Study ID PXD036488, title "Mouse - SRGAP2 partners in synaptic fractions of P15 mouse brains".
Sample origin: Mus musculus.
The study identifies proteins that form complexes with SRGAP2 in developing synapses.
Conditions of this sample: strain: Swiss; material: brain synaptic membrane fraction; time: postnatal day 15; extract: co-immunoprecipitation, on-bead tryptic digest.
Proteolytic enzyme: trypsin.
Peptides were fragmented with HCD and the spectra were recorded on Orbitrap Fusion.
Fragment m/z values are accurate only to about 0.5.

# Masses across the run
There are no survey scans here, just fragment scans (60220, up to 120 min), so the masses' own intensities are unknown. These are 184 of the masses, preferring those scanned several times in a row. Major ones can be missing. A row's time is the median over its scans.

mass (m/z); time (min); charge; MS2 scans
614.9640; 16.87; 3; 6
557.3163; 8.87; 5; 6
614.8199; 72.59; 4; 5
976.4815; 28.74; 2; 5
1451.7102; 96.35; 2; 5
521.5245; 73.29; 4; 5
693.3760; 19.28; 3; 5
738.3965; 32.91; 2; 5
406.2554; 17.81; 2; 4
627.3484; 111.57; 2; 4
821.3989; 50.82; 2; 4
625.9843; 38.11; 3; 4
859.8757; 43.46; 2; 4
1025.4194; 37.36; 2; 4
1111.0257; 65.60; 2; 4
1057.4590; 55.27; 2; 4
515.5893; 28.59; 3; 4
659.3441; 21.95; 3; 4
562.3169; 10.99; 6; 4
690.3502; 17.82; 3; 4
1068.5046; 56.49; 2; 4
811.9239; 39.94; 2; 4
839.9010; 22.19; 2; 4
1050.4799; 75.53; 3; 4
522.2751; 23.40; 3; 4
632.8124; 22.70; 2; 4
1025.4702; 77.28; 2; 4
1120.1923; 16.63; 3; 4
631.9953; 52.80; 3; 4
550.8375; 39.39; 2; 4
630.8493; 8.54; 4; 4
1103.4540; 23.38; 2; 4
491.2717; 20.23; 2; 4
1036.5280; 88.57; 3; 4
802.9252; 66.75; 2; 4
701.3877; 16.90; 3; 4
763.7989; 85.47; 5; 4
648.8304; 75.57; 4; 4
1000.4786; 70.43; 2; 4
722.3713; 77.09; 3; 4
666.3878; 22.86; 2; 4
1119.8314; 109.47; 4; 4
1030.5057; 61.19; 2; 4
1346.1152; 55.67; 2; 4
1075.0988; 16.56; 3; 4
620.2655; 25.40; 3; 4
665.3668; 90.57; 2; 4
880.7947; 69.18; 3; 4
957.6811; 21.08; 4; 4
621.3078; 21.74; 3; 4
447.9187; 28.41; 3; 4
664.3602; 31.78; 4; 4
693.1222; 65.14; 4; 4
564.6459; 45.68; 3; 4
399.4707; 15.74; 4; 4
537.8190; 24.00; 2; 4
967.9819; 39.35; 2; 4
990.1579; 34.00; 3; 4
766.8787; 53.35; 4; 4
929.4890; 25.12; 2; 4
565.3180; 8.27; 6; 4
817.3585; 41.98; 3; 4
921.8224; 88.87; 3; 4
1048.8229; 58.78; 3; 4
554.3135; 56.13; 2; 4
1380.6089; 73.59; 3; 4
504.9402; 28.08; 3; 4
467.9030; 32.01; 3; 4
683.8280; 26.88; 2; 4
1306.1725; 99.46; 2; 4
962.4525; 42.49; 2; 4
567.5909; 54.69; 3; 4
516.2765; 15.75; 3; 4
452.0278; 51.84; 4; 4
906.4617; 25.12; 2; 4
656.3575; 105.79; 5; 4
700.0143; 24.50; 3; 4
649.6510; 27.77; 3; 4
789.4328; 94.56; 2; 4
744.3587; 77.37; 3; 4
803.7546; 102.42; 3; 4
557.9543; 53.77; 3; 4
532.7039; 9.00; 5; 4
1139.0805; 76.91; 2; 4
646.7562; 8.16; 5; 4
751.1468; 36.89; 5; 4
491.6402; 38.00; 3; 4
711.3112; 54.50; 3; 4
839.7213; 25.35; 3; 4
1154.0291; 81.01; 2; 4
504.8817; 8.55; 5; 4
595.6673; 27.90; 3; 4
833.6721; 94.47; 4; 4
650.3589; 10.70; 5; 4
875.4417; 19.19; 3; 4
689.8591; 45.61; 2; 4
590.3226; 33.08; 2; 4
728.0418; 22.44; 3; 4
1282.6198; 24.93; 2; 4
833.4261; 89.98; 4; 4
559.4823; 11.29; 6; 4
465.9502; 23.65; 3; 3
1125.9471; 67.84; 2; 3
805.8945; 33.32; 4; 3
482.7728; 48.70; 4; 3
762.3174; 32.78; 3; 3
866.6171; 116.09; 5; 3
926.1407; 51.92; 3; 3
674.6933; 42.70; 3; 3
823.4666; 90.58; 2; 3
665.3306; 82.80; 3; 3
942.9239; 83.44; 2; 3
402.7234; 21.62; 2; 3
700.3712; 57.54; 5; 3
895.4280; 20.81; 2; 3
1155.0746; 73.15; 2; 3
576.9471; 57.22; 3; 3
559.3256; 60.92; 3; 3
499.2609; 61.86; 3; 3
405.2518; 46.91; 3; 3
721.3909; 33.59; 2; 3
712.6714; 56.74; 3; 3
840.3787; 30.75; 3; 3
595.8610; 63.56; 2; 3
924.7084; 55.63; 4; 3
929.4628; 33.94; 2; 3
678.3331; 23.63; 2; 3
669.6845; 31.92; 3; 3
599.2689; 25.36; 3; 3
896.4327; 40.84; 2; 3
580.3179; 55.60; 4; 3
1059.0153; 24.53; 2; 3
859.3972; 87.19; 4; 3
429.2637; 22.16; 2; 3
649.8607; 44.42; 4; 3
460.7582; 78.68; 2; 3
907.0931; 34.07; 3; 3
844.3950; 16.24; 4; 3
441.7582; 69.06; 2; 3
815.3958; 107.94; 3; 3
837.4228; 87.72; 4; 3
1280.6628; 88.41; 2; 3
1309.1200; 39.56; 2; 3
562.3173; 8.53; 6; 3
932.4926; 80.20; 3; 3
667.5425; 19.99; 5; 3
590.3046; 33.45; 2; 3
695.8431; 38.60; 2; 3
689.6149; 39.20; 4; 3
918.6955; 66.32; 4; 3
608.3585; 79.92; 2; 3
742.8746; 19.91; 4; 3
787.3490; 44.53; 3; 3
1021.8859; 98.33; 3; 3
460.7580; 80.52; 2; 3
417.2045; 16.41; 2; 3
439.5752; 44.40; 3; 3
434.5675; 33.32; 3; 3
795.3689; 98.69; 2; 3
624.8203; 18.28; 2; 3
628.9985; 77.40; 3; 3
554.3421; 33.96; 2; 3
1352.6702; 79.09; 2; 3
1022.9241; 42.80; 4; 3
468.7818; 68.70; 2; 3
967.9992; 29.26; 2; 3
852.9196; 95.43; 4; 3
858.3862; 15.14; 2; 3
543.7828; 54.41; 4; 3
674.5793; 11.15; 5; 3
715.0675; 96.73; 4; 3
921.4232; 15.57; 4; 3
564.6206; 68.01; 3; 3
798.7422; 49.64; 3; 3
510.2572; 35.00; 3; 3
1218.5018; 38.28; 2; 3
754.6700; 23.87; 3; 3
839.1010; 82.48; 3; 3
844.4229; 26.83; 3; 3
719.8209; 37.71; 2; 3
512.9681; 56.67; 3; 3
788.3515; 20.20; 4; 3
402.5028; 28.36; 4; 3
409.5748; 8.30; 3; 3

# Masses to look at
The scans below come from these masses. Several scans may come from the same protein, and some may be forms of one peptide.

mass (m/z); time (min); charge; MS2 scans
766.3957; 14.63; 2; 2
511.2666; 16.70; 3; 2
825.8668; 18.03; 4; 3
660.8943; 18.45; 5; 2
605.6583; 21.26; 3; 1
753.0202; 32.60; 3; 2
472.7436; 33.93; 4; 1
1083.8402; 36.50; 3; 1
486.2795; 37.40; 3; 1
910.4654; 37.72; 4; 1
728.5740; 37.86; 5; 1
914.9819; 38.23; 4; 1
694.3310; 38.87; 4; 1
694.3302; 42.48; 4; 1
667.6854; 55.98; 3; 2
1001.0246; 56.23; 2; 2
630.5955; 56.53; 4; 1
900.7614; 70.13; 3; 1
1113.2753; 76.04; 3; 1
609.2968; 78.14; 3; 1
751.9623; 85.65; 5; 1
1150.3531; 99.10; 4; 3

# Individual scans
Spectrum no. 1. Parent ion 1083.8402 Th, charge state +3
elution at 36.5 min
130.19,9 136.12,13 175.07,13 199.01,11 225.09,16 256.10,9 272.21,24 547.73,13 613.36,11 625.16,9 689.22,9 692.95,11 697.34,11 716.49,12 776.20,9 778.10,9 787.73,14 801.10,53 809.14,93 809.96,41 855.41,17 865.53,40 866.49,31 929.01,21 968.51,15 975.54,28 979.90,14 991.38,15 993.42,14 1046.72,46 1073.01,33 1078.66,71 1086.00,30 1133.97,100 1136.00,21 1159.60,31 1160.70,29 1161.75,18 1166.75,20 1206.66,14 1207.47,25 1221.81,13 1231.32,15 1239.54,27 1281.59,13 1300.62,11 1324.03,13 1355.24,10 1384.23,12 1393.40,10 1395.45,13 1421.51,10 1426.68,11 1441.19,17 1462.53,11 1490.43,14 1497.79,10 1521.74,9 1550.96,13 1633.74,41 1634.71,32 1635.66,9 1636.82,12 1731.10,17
Peak annotations:
136.12,Y immonium
175.07,y1
272.21,y2
613.36,y5
689.22,b7
776.20,b8
809.14,b16²⁺
855.41,y7
865.53,y15²⁺
991.38,b10
1159.60,b12
1206.66,y10
1239.54,b13-NH3
1281.59,y23²⁺
Proposed peptide: GSDRSSVSQSPAPTYPSDSHYTSLEQNVPR
Reliability: 90%
From: Protein bassoon (Bsn, O88737)

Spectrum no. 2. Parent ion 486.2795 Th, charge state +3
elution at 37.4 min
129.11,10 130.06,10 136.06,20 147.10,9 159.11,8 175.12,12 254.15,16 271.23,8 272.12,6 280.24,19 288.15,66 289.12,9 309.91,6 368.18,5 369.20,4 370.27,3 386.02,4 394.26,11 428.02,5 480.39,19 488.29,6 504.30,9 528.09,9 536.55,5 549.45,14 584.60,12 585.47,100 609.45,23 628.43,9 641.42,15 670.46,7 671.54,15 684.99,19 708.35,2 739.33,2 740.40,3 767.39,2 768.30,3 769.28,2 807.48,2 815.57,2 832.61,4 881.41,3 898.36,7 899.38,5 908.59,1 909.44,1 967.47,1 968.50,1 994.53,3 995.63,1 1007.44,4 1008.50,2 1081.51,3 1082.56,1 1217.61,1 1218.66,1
Peak annotations:
159.11,b2
175.12,y1
254.15,b3-H2O
280.24,y4²⁺
288.15,y2
394.26,y6²⁺
480.39,precursor-H2O³⁺
528.09,b9²⁺ or y8-H2O²⁺
585.47,b10²⁺
670.46,b6
881.41,b8-NH3
898.36,b8
899.38,b8 isotope
Proposed peptide: ASLLRELDRDLR
Reliability: 99%
From: Protein bassoon (Bsn, O88737)

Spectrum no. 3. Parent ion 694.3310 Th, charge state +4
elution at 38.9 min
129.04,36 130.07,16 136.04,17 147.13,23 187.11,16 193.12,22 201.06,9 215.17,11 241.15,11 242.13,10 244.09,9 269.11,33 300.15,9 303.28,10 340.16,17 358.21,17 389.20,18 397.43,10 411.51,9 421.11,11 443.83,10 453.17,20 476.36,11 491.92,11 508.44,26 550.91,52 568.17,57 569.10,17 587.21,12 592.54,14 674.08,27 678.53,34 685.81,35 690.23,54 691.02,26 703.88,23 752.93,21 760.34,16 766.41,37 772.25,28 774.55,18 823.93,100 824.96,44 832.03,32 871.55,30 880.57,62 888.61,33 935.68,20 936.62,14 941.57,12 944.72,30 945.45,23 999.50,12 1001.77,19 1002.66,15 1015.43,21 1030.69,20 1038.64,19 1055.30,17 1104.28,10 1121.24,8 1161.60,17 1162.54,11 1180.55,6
Peak annotations:
129.04,y1-H2O
147.13,y1
241.15,a2
269.11,b2
340.16,b3
358.21,b6²⁺
389.20,y3-H2O
443.83,b8²⁺
453.17,b4
508.44,b9²⁺
568.17,b5
569.10,b5 isotope
690.23,precursor-H2O⁴⁺
766.41,y12²⁺
772.25,b7
823.93,y13²⁺
871.55,y14-H2O²⁺ or b15²⁺
880.57,y14²⁺
944.72,y15²⁺
1015.43,b9
1030.69,y17²⁺
1104.28,y18²⁺
1161.60,y19²⁺
Proposed peptide: HMALDM(+15.99)GNEIDTQNRQIDRIMEK
Reliability: 99%
From: Synaptosomal-associated protein 25 (Snap25, P60879)

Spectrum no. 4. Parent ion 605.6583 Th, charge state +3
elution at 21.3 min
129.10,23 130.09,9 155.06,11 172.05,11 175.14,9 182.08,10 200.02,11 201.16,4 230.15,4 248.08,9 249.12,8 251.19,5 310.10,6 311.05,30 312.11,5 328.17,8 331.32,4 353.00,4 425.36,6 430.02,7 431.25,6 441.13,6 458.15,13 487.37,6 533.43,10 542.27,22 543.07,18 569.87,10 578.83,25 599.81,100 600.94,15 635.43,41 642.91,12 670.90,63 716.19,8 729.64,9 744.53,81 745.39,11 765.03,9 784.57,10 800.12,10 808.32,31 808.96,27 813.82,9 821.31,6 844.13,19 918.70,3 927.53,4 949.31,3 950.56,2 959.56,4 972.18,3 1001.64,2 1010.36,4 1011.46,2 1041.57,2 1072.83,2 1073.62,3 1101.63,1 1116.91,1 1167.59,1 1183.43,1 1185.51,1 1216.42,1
Peak annotations:
172.05,a2
175.14,y1
182.08,b2-H2O
200.02,b2
310.10,b3-H2O
311.05,b3-NH3
328.17,b3
458.15,b4-NH3
569.87,y9-H2O²⁺
578.83,y9²⁺
599.81,precursor-H2O³⁺
635.43,y10²⁺
670.90,y11²⁺
744.53,y12²⁺
808.32,y13²⁺
844.13,y14²⁺
Proposed peptide: QAQFALQREQLAQQR
Reliability: 99%
From: Protein bassoon (Bsn, O88737)

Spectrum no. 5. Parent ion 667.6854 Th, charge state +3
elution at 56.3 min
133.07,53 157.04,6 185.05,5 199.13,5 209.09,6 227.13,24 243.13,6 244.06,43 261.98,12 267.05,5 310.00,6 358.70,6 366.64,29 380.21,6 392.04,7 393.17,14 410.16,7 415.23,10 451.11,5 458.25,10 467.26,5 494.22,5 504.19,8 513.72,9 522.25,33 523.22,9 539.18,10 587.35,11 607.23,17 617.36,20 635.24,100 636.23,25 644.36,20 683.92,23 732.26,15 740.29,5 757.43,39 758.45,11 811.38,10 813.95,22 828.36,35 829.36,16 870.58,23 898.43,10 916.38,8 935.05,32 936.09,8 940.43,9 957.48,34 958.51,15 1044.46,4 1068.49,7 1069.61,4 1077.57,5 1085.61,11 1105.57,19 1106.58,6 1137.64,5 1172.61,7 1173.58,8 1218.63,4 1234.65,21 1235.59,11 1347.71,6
Peak annotations:
133.07,y1
157.04,a2
185.05,b2
244.06,y2-H2O
261.98,y2
366.64,b7²⁺
393.17,b4
415.23,b8²⁺ or y7²⁺
494.22,a5
504.19,b5-H2O
513.72,b10-H2O²⁺
522.25,b5
523.22,b5 isotope
607.23,a6
635.24,b6
636.23,b6 isotope
644.36,y5
683.92,y12²⁺
732.26,b7
757.43,y6
758.45,y6 isotope
811.38,b8-H2O or y7-NH3
813.95,b15²⁺
828.36,y7
870.58,b16²⁺
898.43,b9-H2O
916.38,b9
935.05,b17²⁺
940.43,y8-NH3
957.48,y8
958.51,y8 isotope
1044.46,b10
1068.49,y9-NH3
1069.61,y9-NH3 isotope
1085.61,y9
1172.61,y10
1173.58,b11
Proposed peptide: SPAHELPPSQEALRLLEN
Reliability: 99%
From: SLIT-ROBO Rho GTPase-activating protein 2 (Srgap2, A0A087WNM1)

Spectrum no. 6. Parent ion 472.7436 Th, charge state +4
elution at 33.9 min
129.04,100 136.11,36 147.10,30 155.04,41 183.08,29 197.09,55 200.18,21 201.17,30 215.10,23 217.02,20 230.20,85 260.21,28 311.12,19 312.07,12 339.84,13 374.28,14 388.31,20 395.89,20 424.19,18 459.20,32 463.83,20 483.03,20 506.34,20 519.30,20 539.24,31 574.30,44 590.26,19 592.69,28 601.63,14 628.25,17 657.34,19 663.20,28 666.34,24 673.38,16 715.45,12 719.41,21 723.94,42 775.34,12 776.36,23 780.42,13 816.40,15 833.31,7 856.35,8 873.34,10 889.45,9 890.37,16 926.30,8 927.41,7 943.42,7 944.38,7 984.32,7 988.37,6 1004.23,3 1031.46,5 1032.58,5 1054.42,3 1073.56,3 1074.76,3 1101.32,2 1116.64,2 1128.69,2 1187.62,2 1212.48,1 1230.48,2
Peak annotations:
129.04,y1-H2O
147.10,y1
183.08,b2-NH3
200.18,b2
230.20,y4²⁺
260.21,y2
311.12,b3-H2O
388.31,y3
424.19,b4-H2O
459.20,y4
463.83,b8-H2O²⁺ or y8-H2O²⁺
483.03,y12³⁺
539.24,b5-H2O
574.30,y5
601.63,b10²⁺ or y10²⁺
666.34,y11²⁺
715.45,b12²⁺
723.94,y12²⁺
780.42,y13²⁺
816.40,y7
926.30,b8-H2O
1054.42,b9-H2O
1073.56,y9
Proposed peptide: QAELDEEEKEIDAKLK
Reliability: 99%
From: Protein bassoon (Bsn, O88737)

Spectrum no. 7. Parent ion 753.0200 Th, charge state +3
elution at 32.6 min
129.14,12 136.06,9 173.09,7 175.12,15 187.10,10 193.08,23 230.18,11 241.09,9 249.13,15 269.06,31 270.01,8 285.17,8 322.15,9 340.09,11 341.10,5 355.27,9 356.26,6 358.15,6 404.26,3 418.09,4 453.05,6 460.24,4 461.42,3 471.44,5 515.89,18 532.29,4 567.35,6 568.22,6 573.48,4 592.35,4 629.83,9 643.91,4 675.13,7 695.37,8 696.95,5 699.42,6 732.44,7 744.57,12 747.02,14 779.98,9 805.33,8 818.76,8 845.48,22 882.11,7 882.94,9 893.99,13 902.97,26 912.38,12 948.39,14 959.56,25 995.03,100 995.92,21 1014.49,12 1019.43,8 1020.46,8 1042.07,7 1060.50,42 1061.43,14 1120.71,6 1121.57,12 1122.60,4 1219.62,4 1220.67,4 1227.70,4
Relative to scan 3, this peptide measures about 517.26 Da lighter. Recurring here: that scan's b2, b3 and b4. Moved by the same mass, divided by the ion's charge: scan 3's y18²⁺ to 845.48 (y14²⁺ here), y19²⁺ to 902.97 (y15²⁺ here).
Peak annotations:
175.12,y1
241.09,a2
269.06,b2
322.15,b3-H2O
340.09,b3
453.05,b4
515.89,y8²⁺
573.48,y9²⁺
629.83,y10²⁺
699.42,b6
747.02,precursor-H2O³⁺
779.98,y13²⁺
845.48,y14²⁺
893.99,y15-H2O²⁺
902.97,y15²⁺
912.38,y7-NH3
959.56,y16²⁺
995.03,y17²⁺
1042.07,b18²⁺
1060.50,y18²⁺
Proposed peptide: HMALDMGNEIDTQNRQIDR
Reliability: 99%
From: Synaptosomal-associated protein 25 (Snap25, P60879)

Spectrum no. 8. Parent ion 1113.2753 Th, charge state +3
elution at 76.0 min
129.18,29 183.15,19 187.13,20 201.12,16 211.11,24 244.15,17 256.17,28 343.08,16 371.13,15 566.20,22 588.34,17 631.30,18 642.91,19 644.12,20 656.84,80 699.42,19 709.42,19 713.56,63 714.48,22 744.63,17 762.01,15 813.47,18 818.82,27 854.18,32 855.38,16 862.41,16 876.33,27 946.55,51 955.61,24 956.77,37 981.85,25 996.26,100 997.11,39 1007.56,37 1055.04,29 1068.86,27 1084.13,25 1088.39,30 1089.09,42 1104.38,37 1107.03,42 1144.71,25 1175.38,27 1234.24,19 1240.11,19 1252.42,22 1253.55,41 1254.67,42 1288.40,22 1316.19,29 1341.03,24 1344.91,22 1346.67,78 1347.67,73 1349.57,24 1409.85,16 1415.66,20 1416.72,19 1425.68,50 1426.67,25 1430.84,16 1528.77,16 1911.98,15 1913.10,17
Peak annotations:
343.08,a3
371.13,b3
588.34,b11²⁺
631.30,b18³⁺
656.84,b12²⁺
713.56,b13²⁺
762.01,b14²⁺
818.82,b15²⁺
854.18,b16²⁺
946.55,b18²⁺
956.77,y18²⁺
996.26,b19²⁺
1055.04,b30³⁺ or y30-H2O³⁺
1088.39,b21²⁺
1104.38,b10
1107.03,precursor-H2O³⁺
1175.38,b11
1346.67,y12
1347.67,y12 isotope
1425.68,b13
1426.67,b13 isotope
1911.98,y18
1913.10,y18 isotope
Proposed peptide: RTLPSPPPEEAHLPLAGQVPSQLYAASLLQR selected as M+1
Reliability: 90%
From: Protein bassoon (Bsn, O88737)

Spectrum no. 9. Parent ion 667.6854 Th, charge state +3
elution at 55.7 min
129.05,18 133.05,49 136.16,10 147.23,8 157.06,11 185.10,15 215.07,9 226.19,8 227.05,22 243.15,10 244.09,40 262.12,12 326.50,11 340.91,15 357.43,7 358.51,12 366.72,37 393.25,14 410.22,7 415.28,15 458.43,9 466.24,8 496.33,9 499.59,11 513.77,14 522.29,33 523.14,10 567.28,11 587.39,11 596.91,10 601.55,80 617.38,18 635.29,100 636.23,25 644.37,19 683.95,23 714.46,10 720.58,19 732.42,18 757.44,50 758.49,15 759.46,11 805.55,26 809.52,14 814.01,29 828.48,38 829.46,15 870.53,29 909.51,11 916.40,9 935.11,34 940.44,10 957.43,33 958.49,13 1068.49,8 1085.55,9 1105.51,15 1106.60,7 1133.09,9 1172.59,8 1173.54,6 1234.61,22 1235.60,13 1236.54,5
Same precursor as scan 5. Shared peaks include that scan's y1, y2, y5, y6, y7, y9, y10 and y12²⁺.
Peak annotations:
133.05,y1
157.06,a2
185.10,b2
244.09,y2-H2O
262.12,y2
366.72,b7²⁺
393.25,b4
513.77,b10-H2O²⁺
522.29,b5
523.14,b5 isotope
617.38,b6-H2O
635.29,b6 or y11²⁺
644.37,y5
683.95,y12²⁺
732.42,b7
757.44,y6
758.49,y6 isotope
814.01,b15²⁺
828.48,y7
870.53,b16²⁺
916.40,b9
935.11,b17²⁺
957.43,y8 or y17²⁺
1068.49,y9-NH3
1085.55,y9
1172.59,y10
1173.54,b11
Proposed peptide: SPAHELPPSQEALRLLEN
Reliability: 99%
From: SLIT-ROBO Rho GTPase-activating protein 2 (Srgap2, A0A087WNM1)

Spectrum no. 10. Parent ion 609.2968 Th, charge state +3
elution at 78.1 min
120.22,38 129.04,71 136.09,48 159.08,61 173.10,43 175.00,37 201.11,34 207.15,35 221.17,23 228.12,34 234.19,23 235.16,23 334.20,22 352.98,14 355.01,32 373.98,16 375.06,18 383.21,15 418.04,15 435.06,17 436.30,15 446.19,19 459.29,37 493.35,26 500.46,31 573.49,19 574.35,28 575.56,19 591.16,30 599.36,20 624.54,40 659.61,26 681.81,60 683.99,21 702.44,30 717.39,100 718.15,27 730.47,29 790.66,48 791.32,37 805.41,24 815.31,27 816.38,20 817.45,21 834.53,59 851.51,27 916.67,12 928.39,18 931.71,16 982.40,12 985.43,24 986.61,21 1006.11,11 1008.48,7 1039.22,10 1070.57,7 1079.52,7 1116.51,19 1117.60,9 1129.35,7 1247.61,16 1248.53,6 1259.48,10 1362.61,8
Peak annotations:
120.22,F immonium
159.08,b2
175.00,y1
228.12,b3-H2O
375.06,b4-H2O
446.19,b5-H2O
459.29,y3
493.35,y8²⁺
574.35,y4
624.54,y10²⁺
681.81,y11²⁺
702.44,y5
717.39,y12²⁺
790.66,y13²⁺
815.31,y6
817.45,b15-H2O²⁺
834.53,y14²⁺
928.39,y7
985.43,y8
1116.51,y9
1117.60,y9 isotope
1247.61,y10
1248.53,y10 isotope
1362.61,y11
Proposed peptide: ASSFADMMGILKDFHR
Reliability: 99%
From: Mitochondrial fission regulator 1-like (Mtfr1l, Q9CWE0)

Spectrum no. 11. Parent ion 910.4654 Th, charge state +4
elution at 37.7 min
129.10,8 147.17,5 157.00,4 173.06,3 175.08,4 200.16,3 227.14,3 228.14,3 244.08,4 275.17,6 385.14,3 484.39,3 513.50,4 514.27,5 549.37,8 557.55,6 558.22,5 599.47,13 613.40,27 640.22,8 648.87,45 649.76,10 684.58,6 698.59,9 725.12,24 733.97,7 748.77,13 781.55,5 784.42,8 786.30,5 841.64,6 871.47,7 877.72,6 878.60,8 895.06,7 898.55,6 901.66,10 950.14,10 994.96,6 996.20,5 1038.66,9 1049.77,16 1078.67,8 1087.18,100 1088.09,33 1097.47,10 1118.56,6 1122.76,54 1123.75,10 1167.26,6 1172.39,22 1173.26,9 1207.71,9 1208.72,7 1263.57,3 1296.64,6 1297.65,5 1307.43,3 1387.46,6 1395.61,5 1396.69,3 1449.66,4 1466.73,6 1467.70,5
Peak annotations:
129.10,a2 or y1-H2O
147.17,y1
157.00,b2
244.08,b3
275.17,y2
549.37,b11²⁺
613.40,b12²⁺
648.87,b13²⁺
698.59,b14²⁺
733.97,b15²⁺
748.77,y21³⁺
784.42,b8
895.06,y16²⁺
950.14,y9
994.96,y18²⁺
1038.66,y19²⁺
1087.18,y20²⁺
1097.47,b11
1122.76,y21²⁺
1172.39,y22²⁺
1207.71,y23²⁺
1296.64,b13
1297.65,b13 isotope
1387.46,y13
1395.61,b14
1396.69,b14 isotope
1449.66,b15-NH3
1466.73,b15
1467.70,b15 isotope
Proposed peptide: VGSSLRPSLEAQAVAPSAEWSKPPRSSSSAVEDQK
Reliability: 99%
From: Protein bassoon (Bsn, O88737)

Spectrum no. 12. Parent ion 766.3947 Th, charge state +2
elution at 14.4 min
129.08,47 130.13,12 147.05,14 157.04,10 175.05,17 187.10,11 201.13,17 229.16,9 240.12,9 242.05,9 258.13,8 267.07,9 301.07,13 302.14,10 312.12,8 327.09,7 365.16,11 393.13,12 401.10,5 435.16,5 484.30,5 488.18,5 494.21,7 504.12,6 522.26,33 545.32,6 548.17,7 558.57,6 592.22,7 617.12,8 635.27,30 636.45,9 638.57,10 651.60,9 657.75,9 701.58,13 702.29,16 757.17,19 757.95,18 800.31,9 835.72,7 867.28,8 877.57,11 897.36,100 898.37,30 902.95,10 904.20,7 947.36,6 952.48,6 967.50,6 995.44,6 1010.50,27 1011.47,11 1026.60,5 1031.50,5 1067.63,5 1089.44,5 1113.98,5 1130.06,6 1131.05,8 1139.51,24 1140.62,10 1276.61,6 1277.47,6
Relative to scan 5, this peptide measures about 469.26 Da lighter. Shared peaks include scan 5's b4, b5 and b6. Shifted by that mass: scan 5's y5 to 175.05 (y1 here), y8 to 488.18 (y4 here).
Peak annotations:
157.04,a2 or y1-H2O
175.05,y1
365.16,a4
393.13,b4
488.18,y4
494.21,a5
504.12,b5-H2O
522.26,b5
617.12,b6-H2O
635.27,b6
636.45,b6 isotope
757.17,precursor-H2O²⁺
800.31,y7
897.36,y8
898.37,y8 isotope
1010.50,y9
1011.47,y9 isotope
1139.51,y10
1140.62,y10 isotope
1276.61,y11
1277.47,y11 isotope
Proposed peptide: SPAHELPPSQEALR
Reliability: 99%
From: SLIT-ROBO Rho GTPase-activating protein 2 (Srgap2, A0A087WNM1)

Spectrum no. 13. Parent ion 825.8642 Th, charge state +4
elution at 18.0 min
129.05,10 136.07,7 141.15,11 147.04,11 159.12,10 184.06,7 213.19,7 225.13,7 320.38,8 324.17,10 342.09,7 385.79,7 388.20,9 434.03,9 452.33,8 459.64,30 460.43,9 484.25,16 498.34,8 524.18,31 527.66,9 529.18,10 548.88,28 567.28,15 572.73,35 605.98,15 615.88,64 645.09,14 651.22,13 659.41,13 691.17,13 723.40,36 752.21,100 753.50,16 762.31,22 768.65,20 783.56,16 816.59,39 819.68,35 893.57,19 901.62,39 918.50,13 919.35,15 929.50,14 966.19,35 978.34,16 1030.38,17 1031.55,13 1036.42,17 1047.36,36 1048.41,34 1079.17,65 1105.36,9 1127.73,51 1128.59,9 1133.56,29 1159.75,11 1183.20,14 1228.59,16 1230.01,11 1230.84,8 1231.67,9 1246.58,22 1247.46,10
Peak annotations:
129.05,y1-H2O
136.07,Y immonium
147.04,y1
159.12,W immonium
225.13,b2
388.20,b3
459.64,b7²⁺
484.25,y10²⁺
524.18,b8²⁺
548.88,y11²⁺
572.73,b9²⁺
723.40,y14²⁺
752.21,y21³⁺
816.59,y15²⁺
901.62,y17²⁺
918.50,b7
919.35,b15-H2O²⁺
966.19,y18²⁺
1036.42,b17-H2O²⁺
1047.36,b8
1079.17,y20²⁺
1127.73,y21²⁺
1183.20,y22-H2O²⁺
Proposed peptide: HSYHDYDEPPEEGLWPHDEGGPGRHTSAK
Reliability: 99%
From: Protein bassoon (Bsn, O88737)

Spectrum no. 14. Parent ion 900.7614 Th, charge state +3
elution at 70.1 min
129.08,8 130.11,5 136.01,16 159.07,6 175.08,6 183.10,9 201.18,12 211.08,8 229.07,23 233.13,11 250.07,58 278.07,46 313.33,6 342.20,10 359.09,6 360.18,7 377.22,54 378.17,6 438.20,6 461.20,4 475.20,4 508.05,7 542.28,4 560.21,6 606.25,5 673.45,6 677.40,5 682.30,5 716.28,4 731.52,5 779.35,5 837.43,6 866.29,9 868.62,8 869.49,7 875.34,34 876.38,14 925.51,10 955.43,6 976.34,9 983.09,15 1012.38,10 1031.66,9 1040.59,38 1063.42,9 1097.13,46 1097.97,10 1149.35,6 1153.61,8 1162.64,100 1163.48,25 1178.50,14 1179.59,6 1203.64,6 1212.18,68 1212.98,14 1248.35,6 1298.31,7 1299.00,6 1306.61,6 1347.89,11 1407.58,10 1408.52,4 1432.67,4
Peak annotations:
136.01,Y immonium
175.08,y1
250.07,a2
278.07,b2
359.09,b3-H2O
360.18,b3-NH3
377.22,b3
378.17,b3 isotope
438.20,y8²⁺
508.05,b4
606.25,y5
677.40,y6
875.34,y8
876.38,y8 isotope
925.51,y17²⁺
976.34,y9
983.09,y18²⁺
1012.38,b18²⁺
1031.66,y19-H2O²⁺
1040.59,y19²⁺
1063.42,y10
1097.13,y20²⁺
1153.61,y21-H2O²⁺
1162.64,y21²⁺
1178.50,y11
1179.59,y11 isotope
1212.18,y22²⁺
1306.61,y12
1407.58,y13
1408.52,y13 isotope
Proposed peptide: NYVMIDDISELTKDSTPTASESQR
Reliability: 99%
From: Protein bassoon (Bsn, O88737)

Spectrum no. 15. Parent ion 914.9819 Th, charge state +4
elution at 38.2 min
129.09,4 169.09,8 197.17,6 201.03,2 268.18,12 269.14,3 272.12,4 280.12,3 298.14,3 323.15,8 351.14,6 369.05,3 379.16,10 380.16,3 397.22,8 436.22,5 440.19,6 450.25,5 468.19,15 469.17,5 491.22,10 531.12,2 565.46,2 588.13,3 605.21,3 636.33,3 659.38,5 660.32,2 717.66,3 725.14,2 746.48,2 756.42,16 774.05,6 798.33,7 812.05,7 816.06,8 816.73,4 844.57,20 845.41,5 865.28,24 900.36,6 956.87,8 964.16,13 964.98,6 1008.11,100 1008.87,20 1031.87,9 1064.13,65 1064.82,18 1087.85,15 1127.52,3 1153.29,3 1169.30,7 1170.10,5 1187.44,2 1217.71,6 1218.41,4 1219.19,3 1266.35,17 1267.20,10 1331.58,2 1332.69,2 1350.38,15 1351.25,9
Peak annotations:
129.09,y1-H2O
201.03,b2
280.12,b3-H2O
298.14,b3
379.16,b4-H2O
380.16,b4-H2O isotope
397.22,b4
450.25,b5-H2O
468.19,b5
469.17,b5 isotope
531.12,y5
565.46,b6
636.33,b7
756.42,y7-H2O
844.57,y27³⁺
956.87,y31³⁺
964.16,y21²⁺
1008.11,y33³⁺
1031.87,y34³⁺
1064.13,y35³⁺
1087.85,y36³⁺
1169.30,y25²⁺
1187.44,y12
1217.71,y26²⁺
1266.35,y27²⁺
1331.58,y14
1332.69,y14 isotope
1350.38,y29²⁺
Proposed peptide: EAPVAPAPGPAPAPPPGQKPAGEAVAGSGSGVLSRPASEK
Reliability: 90%
From: Protein bassoon (Bsn, O88737)

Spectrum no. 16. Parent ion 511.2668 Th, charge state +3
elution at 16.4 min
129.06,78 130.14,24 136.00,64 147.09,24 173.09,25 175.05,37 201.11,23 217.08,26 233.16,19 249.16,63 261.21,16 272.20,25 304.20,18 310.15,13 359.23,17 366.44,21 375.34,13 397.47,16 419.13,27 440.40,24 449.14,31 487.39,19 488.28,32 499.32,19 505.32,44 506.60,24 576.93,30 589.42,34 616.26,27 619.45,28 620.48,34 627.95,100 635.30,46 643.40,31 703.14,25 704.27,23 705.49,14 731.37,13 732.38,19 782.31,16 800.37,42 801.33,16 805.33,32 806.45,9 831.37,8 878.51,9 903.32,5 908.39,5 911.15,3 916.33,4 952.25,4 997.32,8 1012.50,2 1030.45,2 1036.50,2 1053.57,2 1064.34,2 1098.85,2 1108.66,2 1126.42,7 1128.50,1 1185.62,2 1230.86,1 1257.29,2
Same neutral mass as scan 12, at another charge, but 2 min later. The peaks in common include that scan's b6, y1, y4 and y7.
Peak annotations:
175.05,y1
359.23,y3
366.44,b7²⁺
440.40,y8-H2O²⁺
449.14,y8²⁺
488.28,y4
505.32,precursor-H2O³⁺
616.26,y5
635.30,b6
732.38,b7
800.37,y7
801.33,y7 isotope
916.33,b9
Proposed peptide: SPAHELPPSQEALR
Reliability: 99%
From: SLIT-ROBO Rho GTPase-activating protein 2 (Srgap2, A0A087WNM1)

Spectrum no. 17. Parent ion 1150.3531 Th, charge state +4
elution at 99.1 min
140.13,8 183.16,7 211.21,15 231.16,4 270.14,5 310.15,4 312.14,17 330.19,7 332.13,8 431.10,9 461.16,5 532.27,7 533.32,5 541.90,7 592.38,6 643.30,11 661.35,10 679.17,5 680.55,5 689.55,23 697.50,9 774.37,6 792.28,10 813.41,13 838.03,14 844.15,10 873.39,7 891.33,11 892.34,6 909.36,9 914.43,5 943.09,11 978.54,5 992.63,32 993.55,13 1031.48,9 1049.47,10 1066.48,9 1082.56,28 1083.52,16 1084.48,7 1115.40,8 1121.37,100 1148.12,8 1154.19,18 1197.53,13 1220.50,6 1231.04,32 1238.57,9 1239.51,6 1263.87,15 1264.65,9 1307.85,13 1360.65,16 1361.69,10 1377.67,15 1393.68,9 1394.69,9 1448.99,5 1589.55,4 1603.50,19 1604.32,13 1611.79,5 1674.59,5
Peak annotations: none made
Proposed peptide: unknown

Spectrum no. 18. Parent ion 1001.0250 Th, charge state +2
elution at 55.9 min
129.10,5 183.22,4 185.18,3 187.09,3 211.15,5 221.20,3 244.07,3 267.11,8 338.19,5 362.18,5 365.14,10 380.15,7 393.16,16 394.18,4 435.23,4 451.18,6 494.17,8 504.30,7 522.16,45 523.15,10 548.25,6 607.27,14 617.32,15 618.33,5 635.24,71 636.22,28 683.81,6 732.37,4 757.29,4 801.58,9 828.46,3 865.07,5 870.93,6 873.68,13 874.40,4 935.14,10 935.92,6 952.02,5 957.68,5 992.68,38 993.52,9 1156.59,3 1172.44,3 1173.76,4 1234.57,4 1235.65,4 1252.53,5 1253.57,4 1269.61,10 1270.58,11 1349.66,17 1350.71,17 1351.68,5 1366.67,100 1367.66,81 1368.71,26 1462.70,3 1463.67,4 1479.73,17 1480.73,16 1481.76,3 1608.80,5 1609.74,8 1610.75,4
Same neutral mass as scan 5, at another charge and at about the same time. The peaks in common include scan 5's b4, b5, b6, b7, b17²⁺, y7, y10 and y12²⁺.
Peak annotations:
185.18,b2
244.07,y2-H2O
365.14,a4
393.16,b4
394.18,b4 isotope
494.17,a5
504.30,b5-H2O
522.16,b5
523.15,b5 isotope
607.27,a6
617.32,b6-H2O
618.33,b6-H2O isotope
635.24,b6
636.22,b6 isotope
683.81,y12²⁺
732.37,b7
828.46,y7
873.68,y15²⁺
935.14,b17²⁺
1156.59,b11-NH3
1172.44,y10
1252.53,y11-NH3
1253.57,y11-NH3 isotope
1269.61,y11
1349.66,y12-NH3
1350.71,y12-NH3 isotope
1366.67,y12
1367.66,y12 isotope
1462.70,y13-NH3
1479.73,y13
1480.73,y13 isotope
1609.74,b15-NH3
1610.75,b15-NH3 isotope
Proposed peptide: SPAHELPPSQEALRLLEN
Reliability: 99%
From: SLIT-ROBO Rho GTPase-activating protein 2 (Srgap2, A0A087WNM1)

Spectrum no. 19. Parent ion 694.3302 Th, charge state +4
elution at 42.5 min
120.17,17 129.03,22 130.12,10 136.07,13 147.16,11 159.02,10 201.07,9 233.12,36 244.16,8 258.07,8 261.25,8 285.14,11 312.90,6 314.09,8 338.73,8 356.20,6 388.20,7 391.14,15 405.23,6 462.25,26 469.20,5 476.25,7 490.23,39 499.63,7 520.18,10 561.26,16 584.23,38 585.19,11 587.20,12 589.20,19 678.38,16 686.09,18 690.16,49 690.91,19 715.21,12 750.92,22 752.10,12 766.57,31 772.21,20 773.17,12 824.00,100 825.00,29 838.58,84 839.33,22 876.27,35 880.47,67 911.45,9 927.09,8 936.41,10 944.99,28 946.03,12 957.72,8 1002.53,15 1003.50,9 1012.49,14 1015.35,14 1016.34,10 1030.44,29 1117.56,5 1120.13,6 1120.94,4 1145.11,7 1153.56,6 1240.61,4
The same precursor as scan 3, but 4 min later. A modification may sit on another residue here, which would move the fragments between the two sites. Recurring here: scan 3's b7, b9, y1, y12²⁺, y13²⁺, y14²⁺, y15²⁺ and y17²⁺.
Peak annotations:
129.03,y1-H2O
147.16,y1
258.07,y2-H2O
285.14,b2
338.73,y5²⁺
356.20,b3
469.20,b4
520.18,y4
584.23,b5
585.19,b5 isotope
690.16,precursor-H2O⁴⁺
715.21,b6
766.57,y12²⁺
772.21,b7
773.17,b7 isotope
824.00,y13²⁺
880.47,y14²⁺
927.09,b16-H2O²⁺
944.99,y15²⁺
1015.35,b9
1016.34,b9 isotope
1030.44,y17²⁺
1153.56,y19²⁺
Proposed peptide: HM(+15.99)ALDMGNEIDTQNRQIDRIMEK
Reliability: 98%
From: Synaptosomal-associated protein 25 (Snap25, P60879)

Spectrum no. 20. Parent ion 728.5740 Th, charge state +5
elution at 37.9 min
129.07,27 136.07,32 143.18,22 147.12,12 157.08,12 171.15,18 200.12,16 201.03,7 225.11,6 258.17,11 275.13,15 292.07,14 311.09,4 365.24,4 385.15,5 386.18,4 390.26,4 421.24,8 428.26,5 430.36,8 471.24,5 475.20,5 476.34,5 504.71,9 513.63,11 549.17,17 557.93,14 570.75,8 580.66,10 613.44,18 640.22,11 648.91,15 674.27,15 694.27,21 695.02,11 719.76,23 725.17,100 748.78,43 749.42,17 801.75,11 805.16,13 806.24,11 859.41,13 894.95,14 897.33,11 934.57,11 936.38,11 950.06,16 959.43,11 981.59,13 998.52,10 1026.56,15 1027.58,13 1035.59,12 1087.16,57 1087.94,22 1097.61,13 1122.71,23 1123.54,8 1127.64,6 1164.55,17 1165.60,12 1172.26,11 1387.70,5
The same neutral mass as scan 11, in a different charge state and at about the same time. Shared peaks include scan 11's y1, y2, y13, y16²⁺, y20²⁺, y21²⁺, y21³⁺ and y22²⁺.
Peak annotations:
129.07,a2 or y1-H2O
147.12,y1
157.08,b2
258.17,y2-NH3
275.13,y2
390.26,y3
513.63,b10²⁺
549.17,b11²⁺
613.44,b12²⁺
648.91,b13²⁺
694.27,y13²⁺
748.78,y21³⁺
894.95,y16²⁺
897.33,b9 or b26³⁺
959.43,y17²⁺
981.59,y28³⁺
998.52,a10
1026.56,b10
1087.16,y20²⁺
1097.61,b11
1122.71,y21²⁺
1172.26,y22²⁺
1387.70,y13
Proposed peptide: VGSSLRPSLEAQAVAPSAEWSKPPRSSSSAVEDQK
Reliability: 99%
From: Protein bassoon (Bsn, O88737)

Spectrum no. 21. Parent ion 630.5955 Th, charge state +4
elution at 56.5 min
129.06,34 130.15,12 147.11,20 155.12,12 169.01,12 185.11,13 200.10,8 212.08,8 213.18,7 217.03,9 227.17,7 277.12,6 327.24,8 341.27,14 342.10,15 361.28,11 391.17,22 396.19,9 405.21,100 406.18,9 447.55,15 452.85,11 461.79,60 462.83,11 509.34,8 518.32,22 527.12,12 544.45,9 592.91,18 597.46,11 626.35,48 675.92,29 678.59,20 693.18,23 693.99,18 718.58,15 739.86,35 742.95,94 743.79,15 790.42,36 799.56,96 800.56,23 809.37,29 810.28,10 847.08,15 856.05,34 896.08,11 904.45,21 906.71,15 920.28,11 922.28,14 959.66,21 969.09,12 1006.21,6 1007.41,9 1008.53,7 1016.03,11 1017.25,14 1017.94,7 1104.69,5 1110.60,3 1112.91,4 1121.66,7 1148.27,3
Peak annotations:
129.06,y1-H2O
147.11,y1
212.08,b3²⁺
341.27,b5²⁺
361.28,y3
405.21,b6²⁺ or b3-H2O
461.79,b7²⁺
518.32,b8²⁺
626.35,precursor-H2O⁴⁺
742.95,y12²⁺ or y18³⁺
790.42,y13-H2O²⁺
799.56,y13²⁺
809.37,b6
810.28,b6 isotope
856.05,y14²⁺
904.45,b7-H2O
920.28,y15²⁺
922.28,b7
959.66,b15²⁺
1016.03,b16²⁺
1104.69,y18-H2O²⁺
1121.66,b18-H2O²⁺
Proposed peptide: HREEEQLLVQRELQELQTIK
Reliability: 99%
From: Protein bassoon (Bsn, O88737)

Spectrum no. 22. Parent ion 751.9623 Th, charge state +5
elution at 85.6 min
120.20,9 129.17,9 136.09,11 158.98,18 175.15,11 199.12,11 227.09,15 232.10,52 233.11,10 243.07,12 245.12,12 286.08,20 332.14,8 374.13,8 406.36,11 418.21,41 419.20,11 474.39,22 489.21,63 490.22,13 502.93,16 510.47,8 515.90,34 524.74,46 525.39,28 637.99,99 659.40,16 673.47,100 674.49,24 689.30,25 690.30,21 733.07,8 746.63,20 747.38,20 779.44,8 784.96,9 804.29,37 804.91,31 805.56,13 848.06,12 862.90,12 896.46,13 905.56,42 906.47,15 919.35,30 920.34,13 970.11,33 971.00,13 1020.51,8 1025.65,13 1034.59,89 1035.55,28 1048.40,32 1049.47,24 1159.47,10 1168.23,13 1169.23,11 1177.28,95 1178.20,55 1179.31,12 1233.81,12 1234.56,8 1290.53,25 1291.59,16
Peak annotations:
158.98,W immonium
175.15,y1
232.10,y2
245.12,y4²⁺
374.13,b6²⁺
418.21,y3
419.20,y3 isotope
474.39,b8²⁺
489.21,y4
490.22,y4 isotope
524.74,b9²⁺ or y9²⁺
637.99,b11²⁺
673.47,b12²⁺
689.30,y6
747.38,b6
804.29,y7
804.91,b14²⁺
848.06,b15²⁺
896.46,b16-H2O²⁺
905.56,b16²⁺
919.35,y8
920.34,y8 isotope
970.11,b17²⁺
1020.51,a9
1025.65,b18-H2O²⁺
1034.59,b18²⁺
1048.40,y9
1049.47,y9 isotope
1159.47,y10-H2O
1168.23,b21-H2O²⁺
1177.28,b21²⁺
1233.81,b22²⁺
1290.53,y11
1291.59,y11 isotope
Proposed peptide: RRPHSLSITPEAFDSDEELGDILEEDDSLAWGR
Reliability: 99%
From: Protein bassoon (Bsn, O88737)

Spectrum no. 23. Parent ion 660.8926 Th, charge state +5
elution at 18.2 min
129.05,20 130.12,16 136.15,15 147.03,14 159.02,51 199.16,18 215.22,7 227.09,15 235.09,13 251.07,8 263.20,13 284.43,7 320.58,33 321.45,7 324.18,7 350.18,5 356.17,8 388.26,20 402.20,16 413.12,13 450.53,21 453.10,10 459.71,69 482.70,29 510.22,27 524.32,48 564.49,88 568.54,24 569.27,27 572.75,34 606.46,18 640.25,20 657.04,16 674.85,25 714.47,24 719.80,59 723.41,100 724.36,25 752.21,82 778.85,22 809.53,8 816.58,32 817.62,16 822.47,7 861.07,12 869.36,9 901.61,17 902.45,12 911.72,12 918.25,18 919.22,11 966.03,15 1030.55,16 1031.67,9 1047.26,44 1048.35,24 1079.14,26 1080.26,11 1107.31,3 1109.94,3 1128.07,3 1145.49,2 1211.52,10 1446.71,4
The same neutral mass as scan 13, in a different charge state and at about the same time. Recurring here: scan 13's b8²⁺, b9²⁺, y1, y14²⁺, y15²⁺, y17²⁺, y20²⁺ and y21³⁺.
Peak annotations:
129.05,y1-H2O
136.15,Y immonium
147.03,y1
159.02,W immonium
263.20,b4²⁺
320.58,b5²⁺
350.18,y6²⁺
388.26,b3 or y4-H2O
402.20,b6²⁺
459.71,b7²⁺
482.70,y14³⁺
524.32,b8²⁺
572.75,b9²⁺
606.46,y12²⁺
640.25,b5
674.85,y13²⁺
719.80,y20³⁺
723.41,y14²⁺
752.21,y21³⁺
778.85,b13²⁺ or b19³⁺
816.58,y15²⁺
901.61,y17²⁺
918.25,b7
919.22,b7 isotope
966.03,y18²⁺ or b25³⁺
1030.55,y19²⁺
1047.26,b8
1048.35,b8 isotope
1079.14,y20²⁺
1211.52,y12
Proposed peptide: HSYHDYDEPPEEGLWPHDEGGPGRHTSAK
Reliability: 99%
From: Protein bassoon (Bsn, O88737)

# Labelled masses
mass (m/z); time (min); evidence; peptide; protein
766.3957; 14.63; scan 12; SPAHELPPSQEALR; Srgap2
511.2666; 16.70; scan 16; SPAHELPPSQEALR; Srgap2
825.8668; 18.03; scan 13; HSYHDYDEPPEEGLWPHDEGGPGRHTSAK; Bsn
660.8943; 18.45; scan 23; HSYHDYDEPPEEGLWPHDEGGPGRHTSAK; Bsn
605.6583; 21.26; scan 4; QAQFALQREQLAQQR; Bsn
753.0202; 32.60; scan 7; HMALDMGNEIDTQNRQIDR; Snap25
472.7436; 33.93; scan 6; QAELDEEEKEIDAKLK; Bsn
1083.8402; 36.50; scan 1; GSDRSSVSQSPAPTYPSDSHYTSLEQNVPR; Bsn
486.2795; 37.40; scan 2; ASLLRELDRDLR; Bsn
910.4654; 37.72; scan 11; VGSSLRPSLEAQAVAPSAEWSKPPRSSSSAVEDQK; Bsn
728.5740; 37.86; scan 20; VGSSLRPSLEAQAVAPSAEWSKPPRSSSSAVEDQK; Bsn
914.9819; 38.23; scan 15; EAPVAPAPGPAPAPPPGQKPAGEAVAGSGSGVLSRPASEK; Bsn
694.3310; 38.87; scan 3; HMALDM(+15.99)GNEIDTQNRQIDRIMEK; Snap25
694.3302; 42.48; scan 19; HM(+15.99)ALDMGNEIDTQNRQIDRIMEK; Snap25
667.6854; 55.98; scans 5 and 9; SPAHELPPSQEALRLLEN; Srgap2
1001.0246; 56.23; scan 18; SPAHELPPSQEALRLLEN; Srgap2
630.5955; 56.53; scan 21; HREEEQLLVQRELQELQTIK; Bsn
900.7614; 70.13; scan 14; NYVMIDDISELTKDSTPTASESQR; Bsn
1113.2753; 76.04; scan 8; RTLPSPPPEEAHLPLAGQVPSQLYAASLLQR selected as M+1; Bsn
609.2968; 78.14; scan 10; ASSFADMMGILKDFHR; Mtfr1l
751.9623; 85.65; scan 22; RRPHSLSITPEAFDSDEELGDILEEDDSLAWGR; Bsn
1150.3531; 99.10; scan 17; unassigned; -

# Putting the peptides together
- Scans 1, 2, 4, 6, 8, 11, 13, 14, 15, 20, 21, 22 and 23: 11 peptides of Protein bassoon (Bsn, O88737). These scans cover residues 740-807, 2325-2364, 2412-2431, 2443-2457, 2904-2934, 2947-2958, 2971-2986, 3209-3262 and 3623-3651 of its 3942 residues.
- Scans 3, 7 and 19: 2 peptides of Synaptosomal-associated protein 25 (Snap25, P60879). These scans cover residues 162-184 of its 206 residues.
- Scans 5, 9, 12, 16 and 18: 2 peptides of SLIT-ROBO Rho GTPase-activating protein 2 (Srgap2, A0A087WNM1). These scans cover residues 841-858 of its 858 residues.